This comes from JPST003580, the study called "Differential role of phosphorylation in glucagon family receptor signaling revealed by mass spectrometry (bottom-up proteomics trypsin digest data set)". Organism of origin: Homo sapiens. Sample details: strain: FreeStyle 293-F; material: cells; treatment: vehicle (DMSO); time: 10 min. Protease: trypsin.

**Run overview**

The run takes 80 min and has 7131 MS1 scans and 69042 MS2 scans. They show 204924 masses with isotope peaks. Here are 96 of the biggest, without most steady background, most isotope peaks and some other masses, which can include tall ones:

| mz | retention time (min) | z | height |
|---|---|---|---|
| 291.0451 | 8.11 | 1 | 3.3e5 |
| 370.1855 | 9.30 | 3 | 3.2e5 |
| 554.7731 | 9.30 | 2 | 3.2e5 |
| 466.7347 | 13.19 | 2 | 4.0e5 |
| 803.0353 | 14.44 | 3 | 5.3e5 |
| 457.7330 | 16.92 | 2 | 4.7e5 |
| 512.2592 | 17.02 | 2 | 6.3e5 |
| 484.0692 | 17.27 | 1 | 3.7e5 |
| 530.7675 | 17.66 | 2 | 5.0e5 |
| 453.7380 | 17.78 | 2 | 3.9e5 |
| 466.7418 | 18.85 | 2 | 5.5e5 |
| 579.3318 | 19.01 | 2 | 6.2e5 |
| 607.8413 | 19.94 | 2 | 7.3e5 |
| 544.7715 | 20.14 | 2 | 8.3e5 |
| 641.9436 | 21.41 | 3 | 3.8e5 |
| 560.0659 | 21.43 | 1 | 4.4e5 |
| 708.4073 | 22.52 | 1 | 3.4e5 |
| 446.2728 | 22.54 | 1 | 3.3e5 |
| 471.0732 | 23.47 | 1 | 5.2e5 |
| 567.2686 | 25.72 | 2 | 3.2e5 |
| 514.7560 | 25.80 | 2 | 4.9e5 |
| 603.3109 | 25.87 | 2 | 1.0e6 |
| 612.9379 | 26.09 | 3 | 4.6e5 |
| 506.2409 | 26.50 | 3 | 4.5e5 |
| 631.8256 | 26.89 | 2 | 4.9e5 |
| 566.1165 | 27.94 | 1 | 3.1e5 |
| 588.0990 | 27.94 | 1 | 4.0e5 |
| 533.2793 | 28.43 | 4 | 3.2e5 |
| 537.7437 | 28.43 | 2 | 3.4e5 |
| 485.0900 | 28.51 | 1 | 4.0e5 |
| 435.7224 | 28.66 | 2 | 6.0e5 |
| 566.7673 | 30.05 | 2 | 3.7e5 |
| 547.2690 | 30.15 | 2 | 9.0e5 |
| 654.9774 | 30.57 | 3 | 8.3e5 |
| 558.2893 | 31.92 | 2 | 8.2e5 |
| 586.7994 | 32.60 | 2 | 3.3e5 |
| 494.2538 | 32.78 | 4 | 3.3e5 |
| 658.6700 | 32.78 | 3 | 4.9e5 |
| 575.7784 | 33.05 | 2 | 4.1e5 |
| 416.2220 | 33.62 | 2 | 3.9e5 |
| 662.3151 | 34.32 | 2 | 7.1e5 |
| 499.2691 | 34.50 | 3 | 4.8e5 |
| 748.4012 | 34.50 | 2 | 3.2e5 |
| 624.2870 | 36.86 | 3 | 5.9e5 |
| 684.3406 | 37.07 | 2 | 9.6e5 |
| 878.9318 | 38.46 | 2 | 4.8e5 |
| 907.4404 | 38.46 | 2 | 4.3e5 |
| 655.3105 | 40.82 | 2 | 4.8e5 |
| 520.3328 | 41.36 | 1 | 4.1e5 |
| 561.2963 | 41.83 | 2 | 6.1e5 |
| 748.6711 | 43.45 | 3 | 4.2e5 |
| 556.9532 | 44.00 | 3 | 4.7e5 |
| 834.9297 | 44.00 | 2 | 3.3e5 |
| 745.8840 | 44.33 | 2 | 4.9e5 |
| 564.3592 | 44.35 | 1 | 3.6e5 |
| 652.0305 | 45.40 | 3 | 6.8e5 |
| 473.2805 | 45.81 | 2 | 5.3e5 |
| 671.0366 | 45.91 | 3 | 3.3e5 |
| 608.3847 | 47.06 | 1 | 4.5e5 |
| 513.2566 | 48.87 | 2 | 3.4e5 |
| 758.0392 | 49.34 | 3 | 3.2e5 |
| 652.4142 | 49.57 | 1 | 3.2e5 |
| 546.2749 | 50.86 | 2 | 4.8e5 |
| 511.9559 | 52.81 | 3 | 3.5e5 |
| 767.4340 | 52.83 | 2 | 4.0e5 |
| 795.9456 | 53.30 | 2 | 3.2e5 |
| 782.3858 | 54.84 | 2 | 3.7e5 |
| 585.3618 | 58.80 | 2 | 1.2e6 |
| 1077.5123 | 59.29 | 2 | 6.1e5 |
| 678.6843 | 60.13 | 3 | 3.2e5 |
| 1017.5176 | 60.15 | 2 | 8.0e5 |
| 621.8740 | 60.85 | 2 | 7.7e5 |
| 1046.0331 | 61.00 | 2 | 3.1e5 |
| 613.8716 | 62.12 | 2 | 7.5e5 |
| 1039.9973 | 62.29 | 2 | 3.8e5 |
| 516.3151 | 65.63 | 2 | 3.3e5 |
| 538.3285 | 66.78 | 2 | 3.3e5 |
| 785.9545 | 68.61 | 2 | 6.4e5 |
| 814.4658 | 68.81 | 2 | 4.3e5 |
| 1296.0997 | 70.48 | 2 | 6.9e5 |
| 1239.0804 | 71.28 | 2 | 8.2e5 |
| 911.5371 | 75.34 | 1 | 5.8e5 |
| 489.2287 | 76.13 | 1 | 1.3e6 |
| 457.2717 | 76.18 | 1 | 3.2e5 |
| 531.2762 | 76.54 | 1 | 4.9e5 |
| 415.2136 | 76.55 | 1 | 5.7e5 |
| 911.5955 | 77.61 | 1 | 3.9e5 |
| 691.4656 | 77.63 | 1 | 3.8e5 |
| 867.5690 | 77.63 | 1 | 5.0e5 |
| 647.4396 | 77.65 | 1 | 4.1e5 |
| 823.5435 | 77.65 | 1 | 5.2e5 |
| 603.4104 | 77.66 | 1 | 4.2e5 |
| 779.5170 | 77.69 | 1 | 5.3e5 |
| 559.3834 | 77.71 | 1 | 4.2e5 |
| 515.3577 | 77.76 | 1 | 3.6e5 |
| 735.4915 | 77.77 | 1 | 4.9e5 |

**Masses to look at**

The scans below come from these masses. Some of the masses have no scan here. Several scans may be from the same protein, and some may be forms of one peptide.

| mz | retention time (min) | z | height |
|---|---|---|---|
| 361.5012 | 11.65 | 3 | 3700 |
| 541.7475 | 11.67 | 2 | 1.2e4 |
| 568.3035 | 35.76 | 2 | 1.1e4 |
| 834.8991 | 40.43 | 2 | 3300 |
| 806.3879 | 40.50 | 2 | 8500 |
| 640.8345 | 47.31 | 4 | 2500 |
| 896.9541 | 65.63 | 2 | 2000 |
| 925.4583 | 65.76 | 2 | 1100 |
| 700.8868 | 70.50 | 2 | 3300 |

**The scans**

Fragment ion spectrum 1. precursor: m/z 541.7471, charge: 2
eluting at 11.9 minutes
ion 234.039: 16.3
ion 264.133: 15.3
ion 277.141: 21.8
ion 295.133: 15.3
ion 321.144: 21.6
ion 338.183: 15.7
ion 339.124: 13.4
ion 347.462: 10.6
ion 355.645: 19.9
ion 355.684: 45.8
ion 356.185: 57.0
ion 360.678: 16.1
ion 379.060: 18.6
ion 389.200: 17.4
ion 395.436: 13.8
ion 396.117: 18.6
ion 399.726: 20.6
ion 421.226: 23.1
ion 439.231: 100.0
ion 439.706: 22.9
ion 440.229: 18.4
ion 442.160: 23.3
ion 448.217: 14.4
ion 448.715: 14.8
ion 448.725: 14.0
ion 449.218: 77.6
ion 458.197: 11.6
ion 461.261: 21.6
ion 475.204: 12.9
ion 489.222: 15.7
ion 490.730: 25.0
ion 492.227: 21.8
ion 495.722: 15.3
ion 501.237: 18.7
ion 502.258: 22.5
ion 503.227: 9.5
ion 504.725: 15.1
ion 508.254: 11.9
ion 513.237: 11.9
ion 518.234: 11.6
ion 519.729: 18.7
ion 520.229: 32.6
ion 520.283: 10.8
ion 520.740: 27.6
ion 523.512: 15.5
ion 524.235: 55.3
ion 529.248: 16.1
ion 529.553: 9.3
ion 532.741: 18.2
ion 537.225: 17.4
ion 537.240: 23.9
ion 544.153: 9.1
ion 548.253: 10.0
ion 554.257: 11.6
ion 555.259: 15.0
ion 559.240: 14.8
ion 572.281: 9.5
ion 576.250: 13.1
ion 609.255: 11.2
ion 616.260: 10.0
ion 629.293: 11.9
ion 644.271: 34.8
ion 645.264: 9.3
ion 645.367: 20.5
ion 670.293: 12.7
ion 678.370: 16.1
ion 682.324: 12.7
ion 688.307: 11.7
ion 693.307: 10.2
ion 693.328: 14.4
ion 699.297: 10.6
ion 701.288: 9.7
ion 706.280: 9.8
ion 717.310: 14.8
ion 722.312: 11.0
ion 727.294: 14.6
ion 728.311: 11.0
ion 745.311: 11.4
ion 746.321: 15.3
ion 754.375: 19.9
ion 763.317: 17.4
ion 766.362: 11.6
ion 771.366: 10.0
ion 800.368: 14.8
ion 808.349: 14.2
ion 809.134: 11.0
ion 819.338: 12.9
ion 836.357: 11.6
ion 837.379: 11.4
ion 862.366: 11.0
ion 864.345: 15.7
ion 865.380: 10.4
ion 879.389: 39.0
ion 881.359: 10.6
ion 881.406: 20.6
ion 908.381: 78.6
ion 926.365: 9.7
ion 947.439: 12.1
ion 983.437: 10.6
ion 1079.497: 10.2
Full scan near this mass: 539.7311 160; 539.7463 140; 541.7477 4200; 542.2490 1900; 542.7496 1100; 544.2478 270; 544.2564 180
Rank 1: GEADRDTYR
P(correct): 90%
Fragment annotation:
- y2, 338.183
- y5(2+), 355.684
- y3-H2O, 421.226
- y3, 439.231
- y7-H2O(2+), 439.706
- y7(2+), 448.715
- internal ADRD, 458.197
- y8-NH3(2+), 504.725
- y8(2+), 513.237
- p-H2O(2+), 532.741
- y4-NH3, 537.225
- y4, 554.257
- b6, 644.271
- y5-NH3, 693.328
- b7-H2O, 727.294
- b7, 745.311
- y6-NH3, 808.349
- y7-NH3, 879.389
- b8, 908.381

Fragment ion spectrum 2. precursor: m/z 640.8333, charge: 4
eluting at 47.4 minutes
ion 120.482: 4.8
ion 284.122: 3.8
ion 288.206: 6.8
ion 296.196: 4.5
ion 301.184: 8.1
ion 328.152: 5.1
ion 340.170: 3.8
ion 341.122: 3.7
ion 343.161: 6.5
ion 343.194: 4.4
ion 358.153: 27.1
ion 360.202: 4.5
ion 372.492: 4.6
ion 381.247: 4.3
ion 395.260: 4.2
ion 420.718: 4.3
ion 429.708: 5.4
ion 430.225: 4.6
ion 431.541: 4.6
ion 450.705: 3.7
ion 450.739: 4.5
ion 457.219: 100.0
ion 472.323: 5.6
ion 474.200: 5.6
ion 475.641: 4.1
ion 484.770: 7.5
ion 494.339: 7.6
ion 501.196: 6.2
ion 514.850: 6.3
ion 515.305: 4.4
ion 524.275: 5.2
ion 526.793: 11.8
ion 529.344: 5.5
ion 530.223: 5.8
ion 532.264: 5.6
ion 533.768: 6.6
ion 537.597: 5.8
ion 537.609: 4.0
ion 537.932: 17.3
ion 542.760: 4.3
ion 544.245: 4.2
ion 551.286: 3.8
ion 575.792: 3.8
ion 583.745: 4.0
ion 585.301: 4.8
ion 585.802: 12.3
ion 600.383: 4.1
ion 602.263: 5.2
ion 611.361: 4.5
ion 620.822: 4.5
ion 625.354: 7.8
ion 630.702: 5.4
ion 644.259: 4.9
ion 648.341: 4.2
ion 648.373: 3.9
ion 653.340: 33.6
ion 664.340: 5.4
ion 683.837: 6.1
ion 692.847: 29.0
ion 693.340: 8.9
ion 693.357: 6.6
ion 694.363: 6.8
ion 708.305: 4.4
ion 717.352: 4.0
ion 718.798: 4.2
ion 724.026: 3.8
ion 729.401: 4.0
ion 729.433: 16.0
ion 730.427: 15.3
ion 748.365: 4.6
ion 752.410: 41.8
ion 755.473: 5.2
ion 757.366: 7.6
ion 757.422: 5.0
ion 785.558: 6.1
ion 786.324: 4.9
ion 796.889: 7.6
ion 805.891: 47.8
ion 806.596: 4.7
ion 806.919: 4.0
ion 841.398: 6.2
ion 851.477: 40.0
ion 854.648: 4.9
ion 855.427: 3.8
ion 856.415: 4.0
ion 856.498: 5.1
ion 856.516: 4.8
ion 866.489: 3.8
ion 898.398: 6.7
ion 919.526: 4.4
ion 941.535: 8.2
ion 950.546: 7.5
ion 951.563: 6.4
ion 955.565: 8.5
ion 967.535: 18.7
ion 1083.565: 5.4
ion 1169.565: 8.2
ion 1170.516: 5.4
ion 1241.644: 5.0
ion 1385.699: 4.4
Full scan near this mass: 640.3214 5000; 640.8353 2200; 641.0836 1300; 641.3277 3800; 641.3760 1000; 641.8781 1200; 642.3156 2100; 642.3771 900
Rank 1: [+57.0215]-YHVPVVVVPEGSASDTHEQAILR
P(correct): 55%
Also possible: YH[+57.0215]VPVVVVPEGSASDTHEQAILR (prob. 15%)
The site of the modification is ambiguous.
Fragment annotation for the leading candidate:
- internal PEG, 284.122
- y2, 288.206
- internal VPV, 296.196
- b2, 358.153
- b3, 457.219
- y4, 472.323
- b9-H2O(2+), 515.305
- y15(3+), 537.597
- y10(2+), 585.301
- y5, 600.383
- y11(2+), 620.822
- b5, 653.340
- y12(2+), 664.340
- y13-H2O(2+), 683.837
- y13(2+), 692.847
- y6, 729.433
- y14-H2O(2+), 748.365
- b6, 752.410
- y14(2+), 757.366
- y15-H2O(2+), 796.889
- y15(2+), 805.891
- b7, 851.477
- y16(2+), 855.427
- y7, 866.489
- b8, 950.546
- y8, 967.535

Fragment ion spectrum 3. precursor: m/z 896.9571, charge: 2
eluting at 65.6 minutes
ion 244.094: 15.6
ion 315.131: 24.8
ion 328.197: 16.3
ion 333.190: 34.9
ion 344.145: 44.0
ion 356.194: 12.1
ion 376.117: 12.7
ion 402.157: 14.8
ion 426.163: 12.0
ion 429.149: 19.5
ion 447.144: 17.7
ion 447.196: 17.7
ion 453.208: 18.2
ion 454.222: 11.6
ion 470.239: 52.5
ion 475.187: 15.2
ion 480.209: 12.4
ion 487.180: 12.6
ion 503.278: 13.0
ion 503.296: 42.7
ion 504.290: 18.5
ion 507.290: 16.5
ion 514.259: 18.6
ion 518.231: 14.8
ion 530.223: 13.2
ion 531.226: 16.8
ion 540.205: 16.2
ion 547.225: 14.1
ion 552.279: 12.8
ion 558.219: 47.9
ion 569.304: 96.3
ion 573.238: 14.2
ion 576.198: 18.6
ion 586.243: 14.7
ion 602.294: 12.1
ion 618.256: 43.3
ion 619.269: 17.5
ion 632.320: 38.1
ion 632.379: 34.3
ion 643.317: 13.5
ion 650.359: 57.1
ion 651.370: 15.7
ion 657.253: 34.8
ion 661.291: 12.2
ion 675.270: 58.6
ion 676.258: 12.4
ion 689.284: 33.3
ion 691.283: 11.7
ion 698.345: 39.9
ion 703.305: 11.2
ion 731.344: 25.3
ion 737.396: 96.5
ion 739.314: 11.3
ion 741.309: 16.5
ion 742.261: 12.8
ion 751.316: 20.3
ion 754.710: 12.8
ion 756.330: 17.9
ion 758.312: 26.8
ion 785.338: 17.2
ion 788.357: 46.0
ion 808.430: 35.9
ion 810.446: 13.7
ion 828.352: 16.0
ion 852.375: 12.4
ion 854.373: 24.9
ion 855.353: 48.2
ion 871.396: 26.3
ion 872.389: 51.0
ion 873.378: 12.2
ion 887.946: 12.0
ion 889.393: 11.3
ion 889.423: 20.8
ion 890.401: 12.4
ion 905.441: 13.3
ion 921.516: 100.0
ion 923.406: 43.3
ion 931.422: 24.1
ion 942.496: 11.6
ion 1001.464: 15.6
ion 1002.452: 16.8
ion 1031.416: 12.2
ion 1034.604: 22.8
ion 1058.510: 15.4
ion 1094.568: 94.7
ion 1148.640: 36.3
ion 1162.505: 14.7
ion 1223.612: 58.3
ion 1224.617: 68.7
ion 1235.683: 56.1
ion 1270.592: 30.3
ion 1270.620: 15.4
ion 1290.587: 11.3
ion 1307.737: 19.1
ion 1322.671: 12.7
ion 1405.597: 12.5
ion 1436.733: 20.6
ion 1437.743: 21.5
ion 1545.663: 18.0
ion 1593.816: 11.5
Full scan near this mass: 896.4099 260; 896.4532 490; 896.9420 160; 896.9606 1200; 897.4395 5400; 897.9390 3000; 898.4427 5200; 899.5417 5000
Rank 1: GDADQASNILASFGLSAR
P(correct): 90%
Fragment annotation:
- b3, 244.094
- internal ADQ, 315.131
- y3, 333.190
- b5, 487.180
- y5, 503.296
- a6, 530.223
- b6-H2O, 540.205
- b6, 558.219
- y6, 650.359
- y7, 737.396
- b8-NH3, 742.261
- y8, 808.430
- b9-H2O, 854.373
- b9-NH3, 855.353
- b9, 872.389
- p-H2O(2+), 887.946
- y9, 921.516
- y10, 1034.604
- y11, 1148.640
- y12, 1235.683
- b13, 1290.587

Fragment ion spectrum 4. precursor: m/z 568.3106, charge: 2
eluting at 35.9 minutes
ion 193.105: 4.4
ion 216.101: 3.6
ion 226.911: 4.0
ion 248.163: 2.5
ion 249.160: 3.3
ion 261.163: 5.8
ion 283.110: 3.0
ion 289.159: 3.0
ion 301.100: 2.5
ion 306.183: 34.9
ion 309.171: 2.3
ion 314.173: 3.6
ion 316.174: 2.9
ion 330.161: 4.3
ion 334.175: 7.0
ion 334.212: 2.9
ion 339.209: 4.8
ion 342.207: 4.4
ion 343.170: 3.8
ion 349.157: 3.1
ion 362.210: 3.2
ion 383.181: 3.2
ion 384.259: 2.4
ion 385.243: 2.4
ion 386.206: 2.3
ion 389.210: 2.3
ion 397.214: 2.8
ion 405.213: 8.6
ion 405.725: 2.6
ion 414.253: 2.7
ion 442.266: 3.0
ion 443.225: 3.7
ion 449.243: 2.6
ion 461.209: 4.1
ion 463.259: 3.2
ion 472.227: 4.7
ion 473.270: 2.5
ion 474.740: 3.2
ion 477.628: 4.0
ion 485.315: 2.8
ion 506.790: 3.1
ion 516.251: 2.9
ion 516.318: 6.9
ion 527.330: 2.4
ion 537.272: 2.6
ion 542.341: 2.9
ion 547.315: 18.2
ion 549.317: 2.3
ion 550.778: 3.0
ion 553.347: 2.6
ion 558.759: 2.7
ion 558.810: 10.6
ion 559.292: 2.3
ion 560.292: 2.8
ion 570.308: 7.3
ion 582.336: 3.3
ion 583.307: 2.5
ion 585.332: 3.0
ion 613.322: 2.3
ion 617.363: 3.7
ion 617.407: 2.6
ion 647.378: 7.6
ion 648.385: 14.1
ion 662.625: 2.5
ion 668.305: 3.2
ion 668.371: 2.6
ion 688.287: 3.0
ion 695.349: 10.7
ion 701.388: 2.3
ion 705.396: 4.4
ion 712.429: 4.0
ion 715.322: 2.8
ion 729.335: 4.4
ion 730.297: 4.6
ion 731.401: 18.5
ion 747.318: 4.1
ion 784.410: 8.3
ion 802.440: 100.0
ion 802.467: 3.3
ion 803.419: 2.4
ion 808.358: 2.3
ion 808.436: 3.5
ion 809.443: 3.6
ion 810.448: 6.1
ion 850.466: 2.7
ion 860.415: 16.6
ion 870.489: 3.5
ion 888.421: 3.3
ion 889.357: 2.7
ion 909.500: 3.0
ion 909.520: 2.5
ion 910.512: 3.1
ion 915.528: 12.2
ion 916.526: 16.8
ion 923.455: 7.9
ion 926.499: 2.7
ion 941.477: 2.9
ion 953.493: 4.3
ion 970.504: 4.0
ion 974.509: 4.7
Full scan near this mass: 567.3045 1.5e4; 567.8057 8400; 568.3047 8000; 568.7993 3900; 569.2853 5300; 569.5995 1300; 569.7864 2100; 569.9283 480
Rank 1: [+57.0215]-YIANTVELR
P(correct): 85%
Fragment annotation:
- a2, 306.183
- b2, 334.175
- internal ANTV, 386.206
- b3, 405.213
- y4, 516.318
- y5, 617.363
- y6, 731.401
- y7, 802.440
- y8, 915.528

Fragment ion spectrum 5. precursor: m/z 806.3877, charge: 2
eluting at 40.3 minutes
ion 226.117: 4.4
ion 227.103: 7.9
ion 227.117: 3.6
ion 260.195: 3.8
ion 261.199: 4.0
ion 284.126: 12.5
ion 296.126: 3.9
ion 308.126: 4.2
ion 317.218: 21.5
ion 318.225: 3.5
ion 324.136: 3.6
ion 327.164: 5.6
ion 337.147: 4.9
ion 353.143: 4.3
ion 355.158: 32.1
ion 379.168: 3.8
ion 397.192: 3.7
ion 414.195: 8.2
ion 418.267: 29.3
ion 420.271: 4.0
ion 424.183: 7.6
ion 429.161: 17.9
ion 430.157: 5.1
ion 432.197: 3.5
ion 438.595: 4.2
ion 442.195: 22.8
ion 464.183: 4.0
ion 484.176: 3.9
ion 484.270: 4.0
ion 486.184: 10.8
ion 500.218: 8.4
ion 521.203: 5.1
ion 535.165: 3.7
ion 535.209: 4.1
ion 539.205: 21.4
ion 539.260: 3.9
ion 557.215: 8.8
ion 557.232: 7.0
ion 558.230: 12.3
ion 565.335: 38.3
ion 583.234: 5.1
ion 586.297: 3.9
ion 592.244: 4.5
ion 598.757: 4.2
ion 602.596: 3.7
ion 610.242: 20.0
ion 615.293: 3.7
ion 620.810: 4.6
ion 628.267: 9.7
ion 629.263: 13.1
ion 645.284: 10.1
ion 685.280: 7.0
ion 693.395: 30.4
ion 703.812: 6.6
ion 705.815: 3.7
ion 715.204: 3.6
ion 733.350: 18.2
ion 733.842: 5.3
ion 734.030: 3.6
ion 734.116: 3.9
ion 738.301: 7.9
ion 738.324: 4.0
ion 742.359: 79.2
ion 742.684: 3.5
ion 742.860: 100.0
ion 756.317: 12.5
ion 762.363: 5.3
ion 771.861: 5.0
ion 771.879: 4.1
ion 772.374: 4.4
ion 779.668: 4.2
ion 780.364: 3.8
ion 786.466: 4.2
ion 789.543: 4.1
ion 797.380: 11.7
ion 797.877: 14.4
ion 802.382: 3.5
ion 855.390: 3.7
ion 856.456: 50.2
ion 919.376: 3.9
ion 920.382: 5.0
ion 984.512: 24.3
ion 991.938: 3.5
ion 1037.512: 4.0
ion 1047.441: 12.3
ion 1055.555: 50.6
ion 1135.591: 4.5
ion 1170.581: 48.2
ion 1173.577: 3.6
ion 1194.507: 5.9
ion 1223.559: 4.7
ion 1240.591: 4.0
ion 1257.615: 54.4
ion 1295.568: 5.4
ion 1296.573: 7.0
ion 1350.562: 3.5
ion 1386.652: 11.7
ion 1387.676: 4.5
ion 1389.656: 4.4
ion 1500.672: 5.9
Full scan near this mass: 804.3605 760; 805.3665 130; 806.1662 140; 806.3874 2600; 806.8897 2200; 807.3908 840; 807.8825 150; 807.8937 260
Rank 1: AGPESDAQYQFTGIK
P(correct): 99%
Fragment annotation:
- b3, 226.117
- internal PE, 227.103
- y2, 260.195
- internal GPE, 284.126
- y3, 317.218
- a4, 327.164
- b4-H2O, 337.147
- b4, 355.158
- y4, 418.267
- b5-H2O, 424.183
- internal PESD, 429.161
- b5, 442.195
- b6-H2O, 539.205
- b6, 557.215
- y5, 565.335
- b7-H2O, 610.242
- b7, 628.267
- y6, 693.395
- y13-H2O(2+), 733.350
- y13-NH3(2+), 733.842
- b8-H2O, 738.301
- y13(2+), 742.359
- y13(2+) iso1, 742.860
- b8, 756.317
- y14-NH3(2+), 762.363
- p-H2O(2+), 797.380
- p-NH3(2+), 797.877
- y7, 856.456
- b9, 919.376
- y8, 984.512
- b10, 1047.441
- y9, 1055.555
- y10, 1170.581
- b11, 1194.507
- y11-NH3, 1240.591
- y11, 1257.615
- b12, 1295.568
- b12 iso1, 1296.573
- y12, 1386.652

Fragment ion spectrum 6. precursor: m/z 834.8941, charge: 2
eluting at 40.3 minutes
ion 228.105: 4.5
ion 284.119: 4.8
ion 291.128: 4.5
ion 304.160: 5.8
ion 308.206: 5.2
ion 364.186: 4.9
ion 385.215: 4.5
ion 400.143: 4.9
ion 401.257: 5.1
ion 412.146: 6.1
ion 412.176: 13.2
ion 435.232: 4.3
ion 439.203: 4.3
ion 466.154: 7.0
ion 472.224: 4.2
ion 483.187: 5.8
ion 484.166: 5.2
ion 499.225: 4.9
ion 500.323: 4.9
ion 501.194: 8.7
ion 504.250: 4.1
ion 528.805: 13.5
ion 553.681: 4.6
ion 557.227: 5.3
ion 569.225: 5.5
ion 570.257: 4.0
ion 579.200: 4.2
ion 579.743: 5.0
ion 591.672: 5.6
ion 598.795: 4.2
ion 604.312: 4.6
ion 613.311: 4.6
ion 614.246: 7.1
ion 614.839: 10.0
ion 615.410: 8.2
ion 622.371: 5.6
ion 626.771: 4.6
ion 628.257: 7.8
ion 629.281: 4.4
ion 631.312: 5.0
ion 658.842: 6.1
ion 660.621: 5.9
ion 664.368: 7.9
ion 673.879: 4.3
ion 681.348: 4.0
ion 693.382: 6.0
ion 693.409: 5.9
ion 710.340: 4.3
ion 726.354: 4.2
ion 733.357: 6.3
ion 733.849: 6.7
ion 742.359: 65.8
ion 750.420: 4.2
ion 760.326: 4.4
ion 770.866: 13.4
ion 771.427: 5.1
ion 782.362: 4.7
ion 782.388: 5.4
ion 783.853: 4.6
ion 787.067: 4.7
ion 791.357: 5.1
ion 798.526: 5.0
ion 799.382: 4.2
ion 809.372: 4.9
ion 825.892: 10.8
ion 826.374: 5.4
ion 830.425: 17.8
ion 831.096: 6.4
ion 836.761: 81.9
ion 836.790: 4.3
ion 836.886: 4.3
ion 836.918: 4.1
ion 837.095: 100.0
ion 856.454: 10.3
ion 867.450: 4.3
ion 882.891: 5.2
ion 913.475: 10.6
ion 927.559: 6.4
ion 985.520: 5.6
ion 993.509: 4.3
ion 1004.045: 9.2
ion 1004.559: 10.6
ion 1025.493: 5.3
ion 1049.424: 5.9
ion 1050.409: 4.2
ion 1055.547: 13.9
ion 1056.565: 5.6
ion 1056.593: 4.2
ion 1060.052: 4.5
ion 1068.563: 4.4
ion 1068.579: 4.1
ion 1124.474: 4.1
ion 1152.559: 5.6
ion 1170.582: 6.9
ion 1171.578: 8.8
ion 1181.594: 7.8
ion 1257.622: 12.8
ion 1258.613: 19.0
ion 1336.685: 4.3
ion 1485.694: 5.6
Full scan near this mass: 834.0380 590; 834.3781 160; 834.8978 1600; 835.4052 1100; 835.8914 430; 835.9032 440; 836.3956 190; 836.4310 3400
Rank 1: [+57.0215]-AGPESDAQYQFTGIK
P(correct): 40%
Fragment annotation:
- b4, 412.176
- b6, 614.246
- internal PESDAQ, 628.257
- y6, 693.382
- y13-H2O(2+), 733.357
- y13-NH3(2+), 733.849
- y13(2+), 742.359
- y14(2+), 770.866
- p-H2O(2+), 825.892
- p-NH3(2+), 826.374
- y7, 856.454
- y9, 1055.547
- y10-H2O, 1152.559
- y10, 1170.582
- y10 iso1, 1171.578
- y11, 1257.622

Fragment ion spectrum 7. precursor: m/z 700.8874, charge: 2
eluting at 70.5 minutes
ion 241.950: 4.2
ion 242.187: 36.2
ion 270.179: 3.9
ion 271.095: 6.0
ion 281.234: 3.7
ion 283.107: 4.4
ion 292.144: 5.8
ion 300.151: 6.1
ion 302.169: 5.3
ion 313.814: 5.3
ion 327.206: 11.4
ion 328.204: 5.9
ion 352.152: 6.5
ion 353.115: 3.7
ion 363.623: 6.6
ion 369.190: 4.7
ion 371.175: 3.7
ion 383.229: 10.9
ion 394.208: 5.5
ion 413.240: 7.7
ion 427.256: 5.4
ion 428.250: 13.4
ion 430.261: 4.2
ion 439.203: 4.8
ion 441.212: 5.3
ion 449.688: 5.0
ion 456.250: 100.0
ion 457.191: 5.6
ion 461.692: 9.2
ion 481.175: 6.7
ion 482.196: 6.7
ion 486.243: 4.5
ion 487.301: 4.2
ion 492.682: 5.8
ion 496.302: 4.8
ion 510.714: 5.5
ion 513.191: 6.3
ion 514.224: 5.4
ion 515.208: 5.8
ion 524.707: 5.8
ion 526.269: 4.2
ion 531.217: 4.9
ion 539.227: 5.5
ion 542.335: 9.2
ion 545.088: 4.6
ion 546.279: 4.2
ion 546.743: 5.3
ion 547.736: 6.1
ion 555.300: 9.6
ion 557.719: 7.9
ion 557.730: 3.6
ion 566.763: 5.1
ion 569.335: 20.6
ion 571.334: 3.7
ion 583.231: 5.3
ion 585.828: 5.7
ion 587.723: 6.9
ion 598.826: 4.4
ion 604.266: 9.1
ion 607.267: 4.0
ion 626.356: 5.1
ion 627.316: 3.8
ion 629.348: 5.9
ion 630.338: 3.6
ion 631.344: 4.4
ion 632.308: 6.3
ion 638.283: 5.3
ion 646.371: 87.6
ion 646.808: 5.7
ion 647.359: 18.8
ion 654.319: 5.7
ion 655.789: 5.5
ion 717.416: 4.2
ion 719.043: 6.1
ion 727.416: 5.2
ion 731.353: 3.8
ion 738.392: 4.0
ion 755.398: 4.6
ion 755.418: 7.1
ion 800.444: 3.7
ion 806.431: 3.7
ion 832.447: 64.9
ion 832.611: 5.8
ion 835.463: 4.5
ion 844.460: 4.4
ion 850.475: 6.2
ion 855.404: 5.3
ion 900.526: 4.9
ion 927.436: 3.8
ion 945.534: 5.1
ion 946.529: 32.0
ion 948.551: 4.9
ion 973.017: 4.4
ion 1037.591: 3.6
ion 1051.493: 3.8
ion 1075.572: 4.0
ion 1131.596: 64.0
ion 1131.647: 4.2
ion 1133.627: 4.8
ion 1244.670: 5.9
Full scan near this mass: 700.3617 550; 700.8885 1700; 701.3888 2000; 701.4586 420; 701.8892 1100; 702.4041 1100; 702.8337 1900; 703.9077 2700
Rank 1: LRGELDIAKEEK
P(correct): 70%
Fragment annotation:
- internal LDIA, 413.240
- internal DIAK, 428.250
- b4, 456.250
- b5, 569.335
- y6, 717.416
- y7, 832.447
- b8-H2O, 850.475
- y8, 945.534
- y10, 1131.596

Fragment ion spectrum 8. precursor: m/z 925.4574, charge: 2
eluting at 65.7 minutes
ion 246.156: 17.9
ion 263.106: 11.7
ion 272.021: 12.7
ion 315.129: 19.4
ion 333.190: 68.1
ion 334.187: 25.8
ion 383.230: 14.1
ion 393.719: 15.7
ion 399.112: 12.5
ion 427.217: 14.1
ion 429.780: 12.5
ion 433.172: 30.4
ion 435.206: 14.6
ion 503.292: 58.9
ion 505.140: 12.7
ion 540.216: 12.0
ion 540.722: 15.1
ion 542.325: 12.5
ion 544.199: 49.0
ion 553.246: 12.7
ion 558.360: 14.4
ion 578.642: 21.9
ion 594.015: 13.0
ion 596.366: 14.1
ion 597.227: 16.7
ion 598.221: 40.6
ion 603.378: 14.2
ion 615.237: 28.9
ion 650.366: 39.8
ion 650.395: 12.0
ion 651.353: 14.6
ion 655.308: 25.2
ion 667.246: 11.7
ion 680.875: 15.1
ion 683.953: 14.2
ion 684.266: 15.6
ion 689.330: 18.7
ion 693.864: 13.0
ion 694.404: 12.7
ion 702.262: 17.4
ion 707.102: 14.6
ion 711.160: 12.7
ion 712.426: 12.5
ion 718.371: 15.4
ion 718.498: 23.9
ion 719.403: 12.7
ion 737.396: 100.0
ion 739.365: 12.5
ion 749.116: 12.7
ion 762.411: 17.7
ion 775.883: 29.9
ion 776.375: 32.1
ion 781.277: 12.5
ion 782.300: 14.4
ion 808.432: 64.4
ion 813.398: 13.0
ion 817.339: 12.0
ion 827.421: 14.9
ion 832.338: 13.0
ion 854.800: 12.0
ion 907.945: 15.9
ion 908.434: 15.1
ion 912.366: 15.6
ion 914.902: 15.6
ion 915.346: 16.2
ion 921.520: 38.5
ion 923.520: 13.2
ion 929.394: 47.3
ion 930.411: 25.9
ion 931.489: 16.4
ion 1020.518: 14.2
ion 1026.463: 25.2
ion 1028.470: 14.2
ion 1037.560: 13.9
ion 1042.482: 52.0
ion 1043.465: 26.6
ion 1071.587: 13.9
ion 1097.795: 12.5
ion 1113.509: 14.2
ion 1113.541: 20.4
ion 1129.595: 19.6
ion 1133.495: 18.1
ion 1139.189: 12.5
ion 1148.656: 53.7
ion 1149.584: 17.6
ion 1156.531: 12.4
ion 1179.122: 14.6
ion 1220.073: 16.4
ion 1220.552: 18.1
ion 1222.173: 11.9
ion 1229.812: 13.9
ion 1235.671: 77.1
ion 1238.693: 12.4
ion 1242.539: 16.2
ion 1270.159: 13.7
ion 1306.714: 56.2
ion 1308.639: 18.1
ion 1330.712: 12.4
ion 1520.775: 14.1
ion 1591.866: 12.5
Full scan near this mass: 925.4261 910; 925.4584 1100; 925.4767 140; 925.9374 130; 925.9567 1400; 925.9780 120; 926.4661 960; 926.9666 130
Relative to scan 3, the neutral mass is about 57.00 Da heavier. Shared peaks include that scan's y3, y5, y6, y7, y8, y9, y11 and y12. Shifted by that mass: that scan's b9 to 929.394.
Rank 1: [+57.0215]-GDADQASNILASFGLSAR
P(correct): 50%
Also possible: GDAD[+57.0215]QASNILASFGLSAR (prob. 10%); GD[+57.0215]ADQASNILASFGLSAR (prob. 5%)
The site of the modification is ambiguous.
Fragment annotation for the leading candidate:
- y2, 246.156
- internal ADQ, 315.129
- y3, 333.190
- y5, 503.292
- b5, 544.199
- b6-H2O, 597.227
- b6-NH3, 598.221
- b6, 615.237
- y6, 650.366
- b7-H2O, 684.266
- b7, 702.262
- y7, 737.396
- y8, 808.432
- b9-NH3, 912.366
- y9, 921.520
- b9, 929.394
- b10, 1042.482
- b11, 1113.509
- y11, 1148.656
- y12, 1235.671
- y13, 1306.714

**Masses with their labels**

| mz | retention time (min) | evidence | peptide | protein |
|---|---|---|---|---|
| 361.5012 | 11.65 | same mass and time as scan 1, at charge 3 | GEADRDTYR | RPS10 |
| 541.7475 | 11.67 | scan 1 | GEADRDTYR | RPS10 |
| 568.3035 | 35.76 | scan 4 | [+57.0215]-YIANTVELR | RPN2 |
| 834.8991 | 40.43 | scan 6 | [+57.0215]-AGPESDAQYQFTGIK (only a guess) | ATP5MK, if the peptide is right |
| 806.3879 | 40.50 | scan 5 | AGPESDAQYQFTGIK | ATP5MK |
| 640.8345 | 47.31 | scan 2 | [+57.0215]-YHVPVVVVPEGSASDTHEQAILR (uncertain) | RPN2, if the peptide is right |
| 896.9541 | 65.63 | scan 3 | GDADQASNILASFGLSAR | MATR3 |
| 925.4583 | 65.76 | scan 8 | [+57.0215]-GDADQASNILASFGLSAR (uncertain) | MATR3, if the peptide is right |
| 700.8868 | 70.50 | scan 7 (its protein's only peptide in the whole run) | LRGELDIAKEEK (uncertain) | WDR87, if the peptide is right (rests on one peptide) |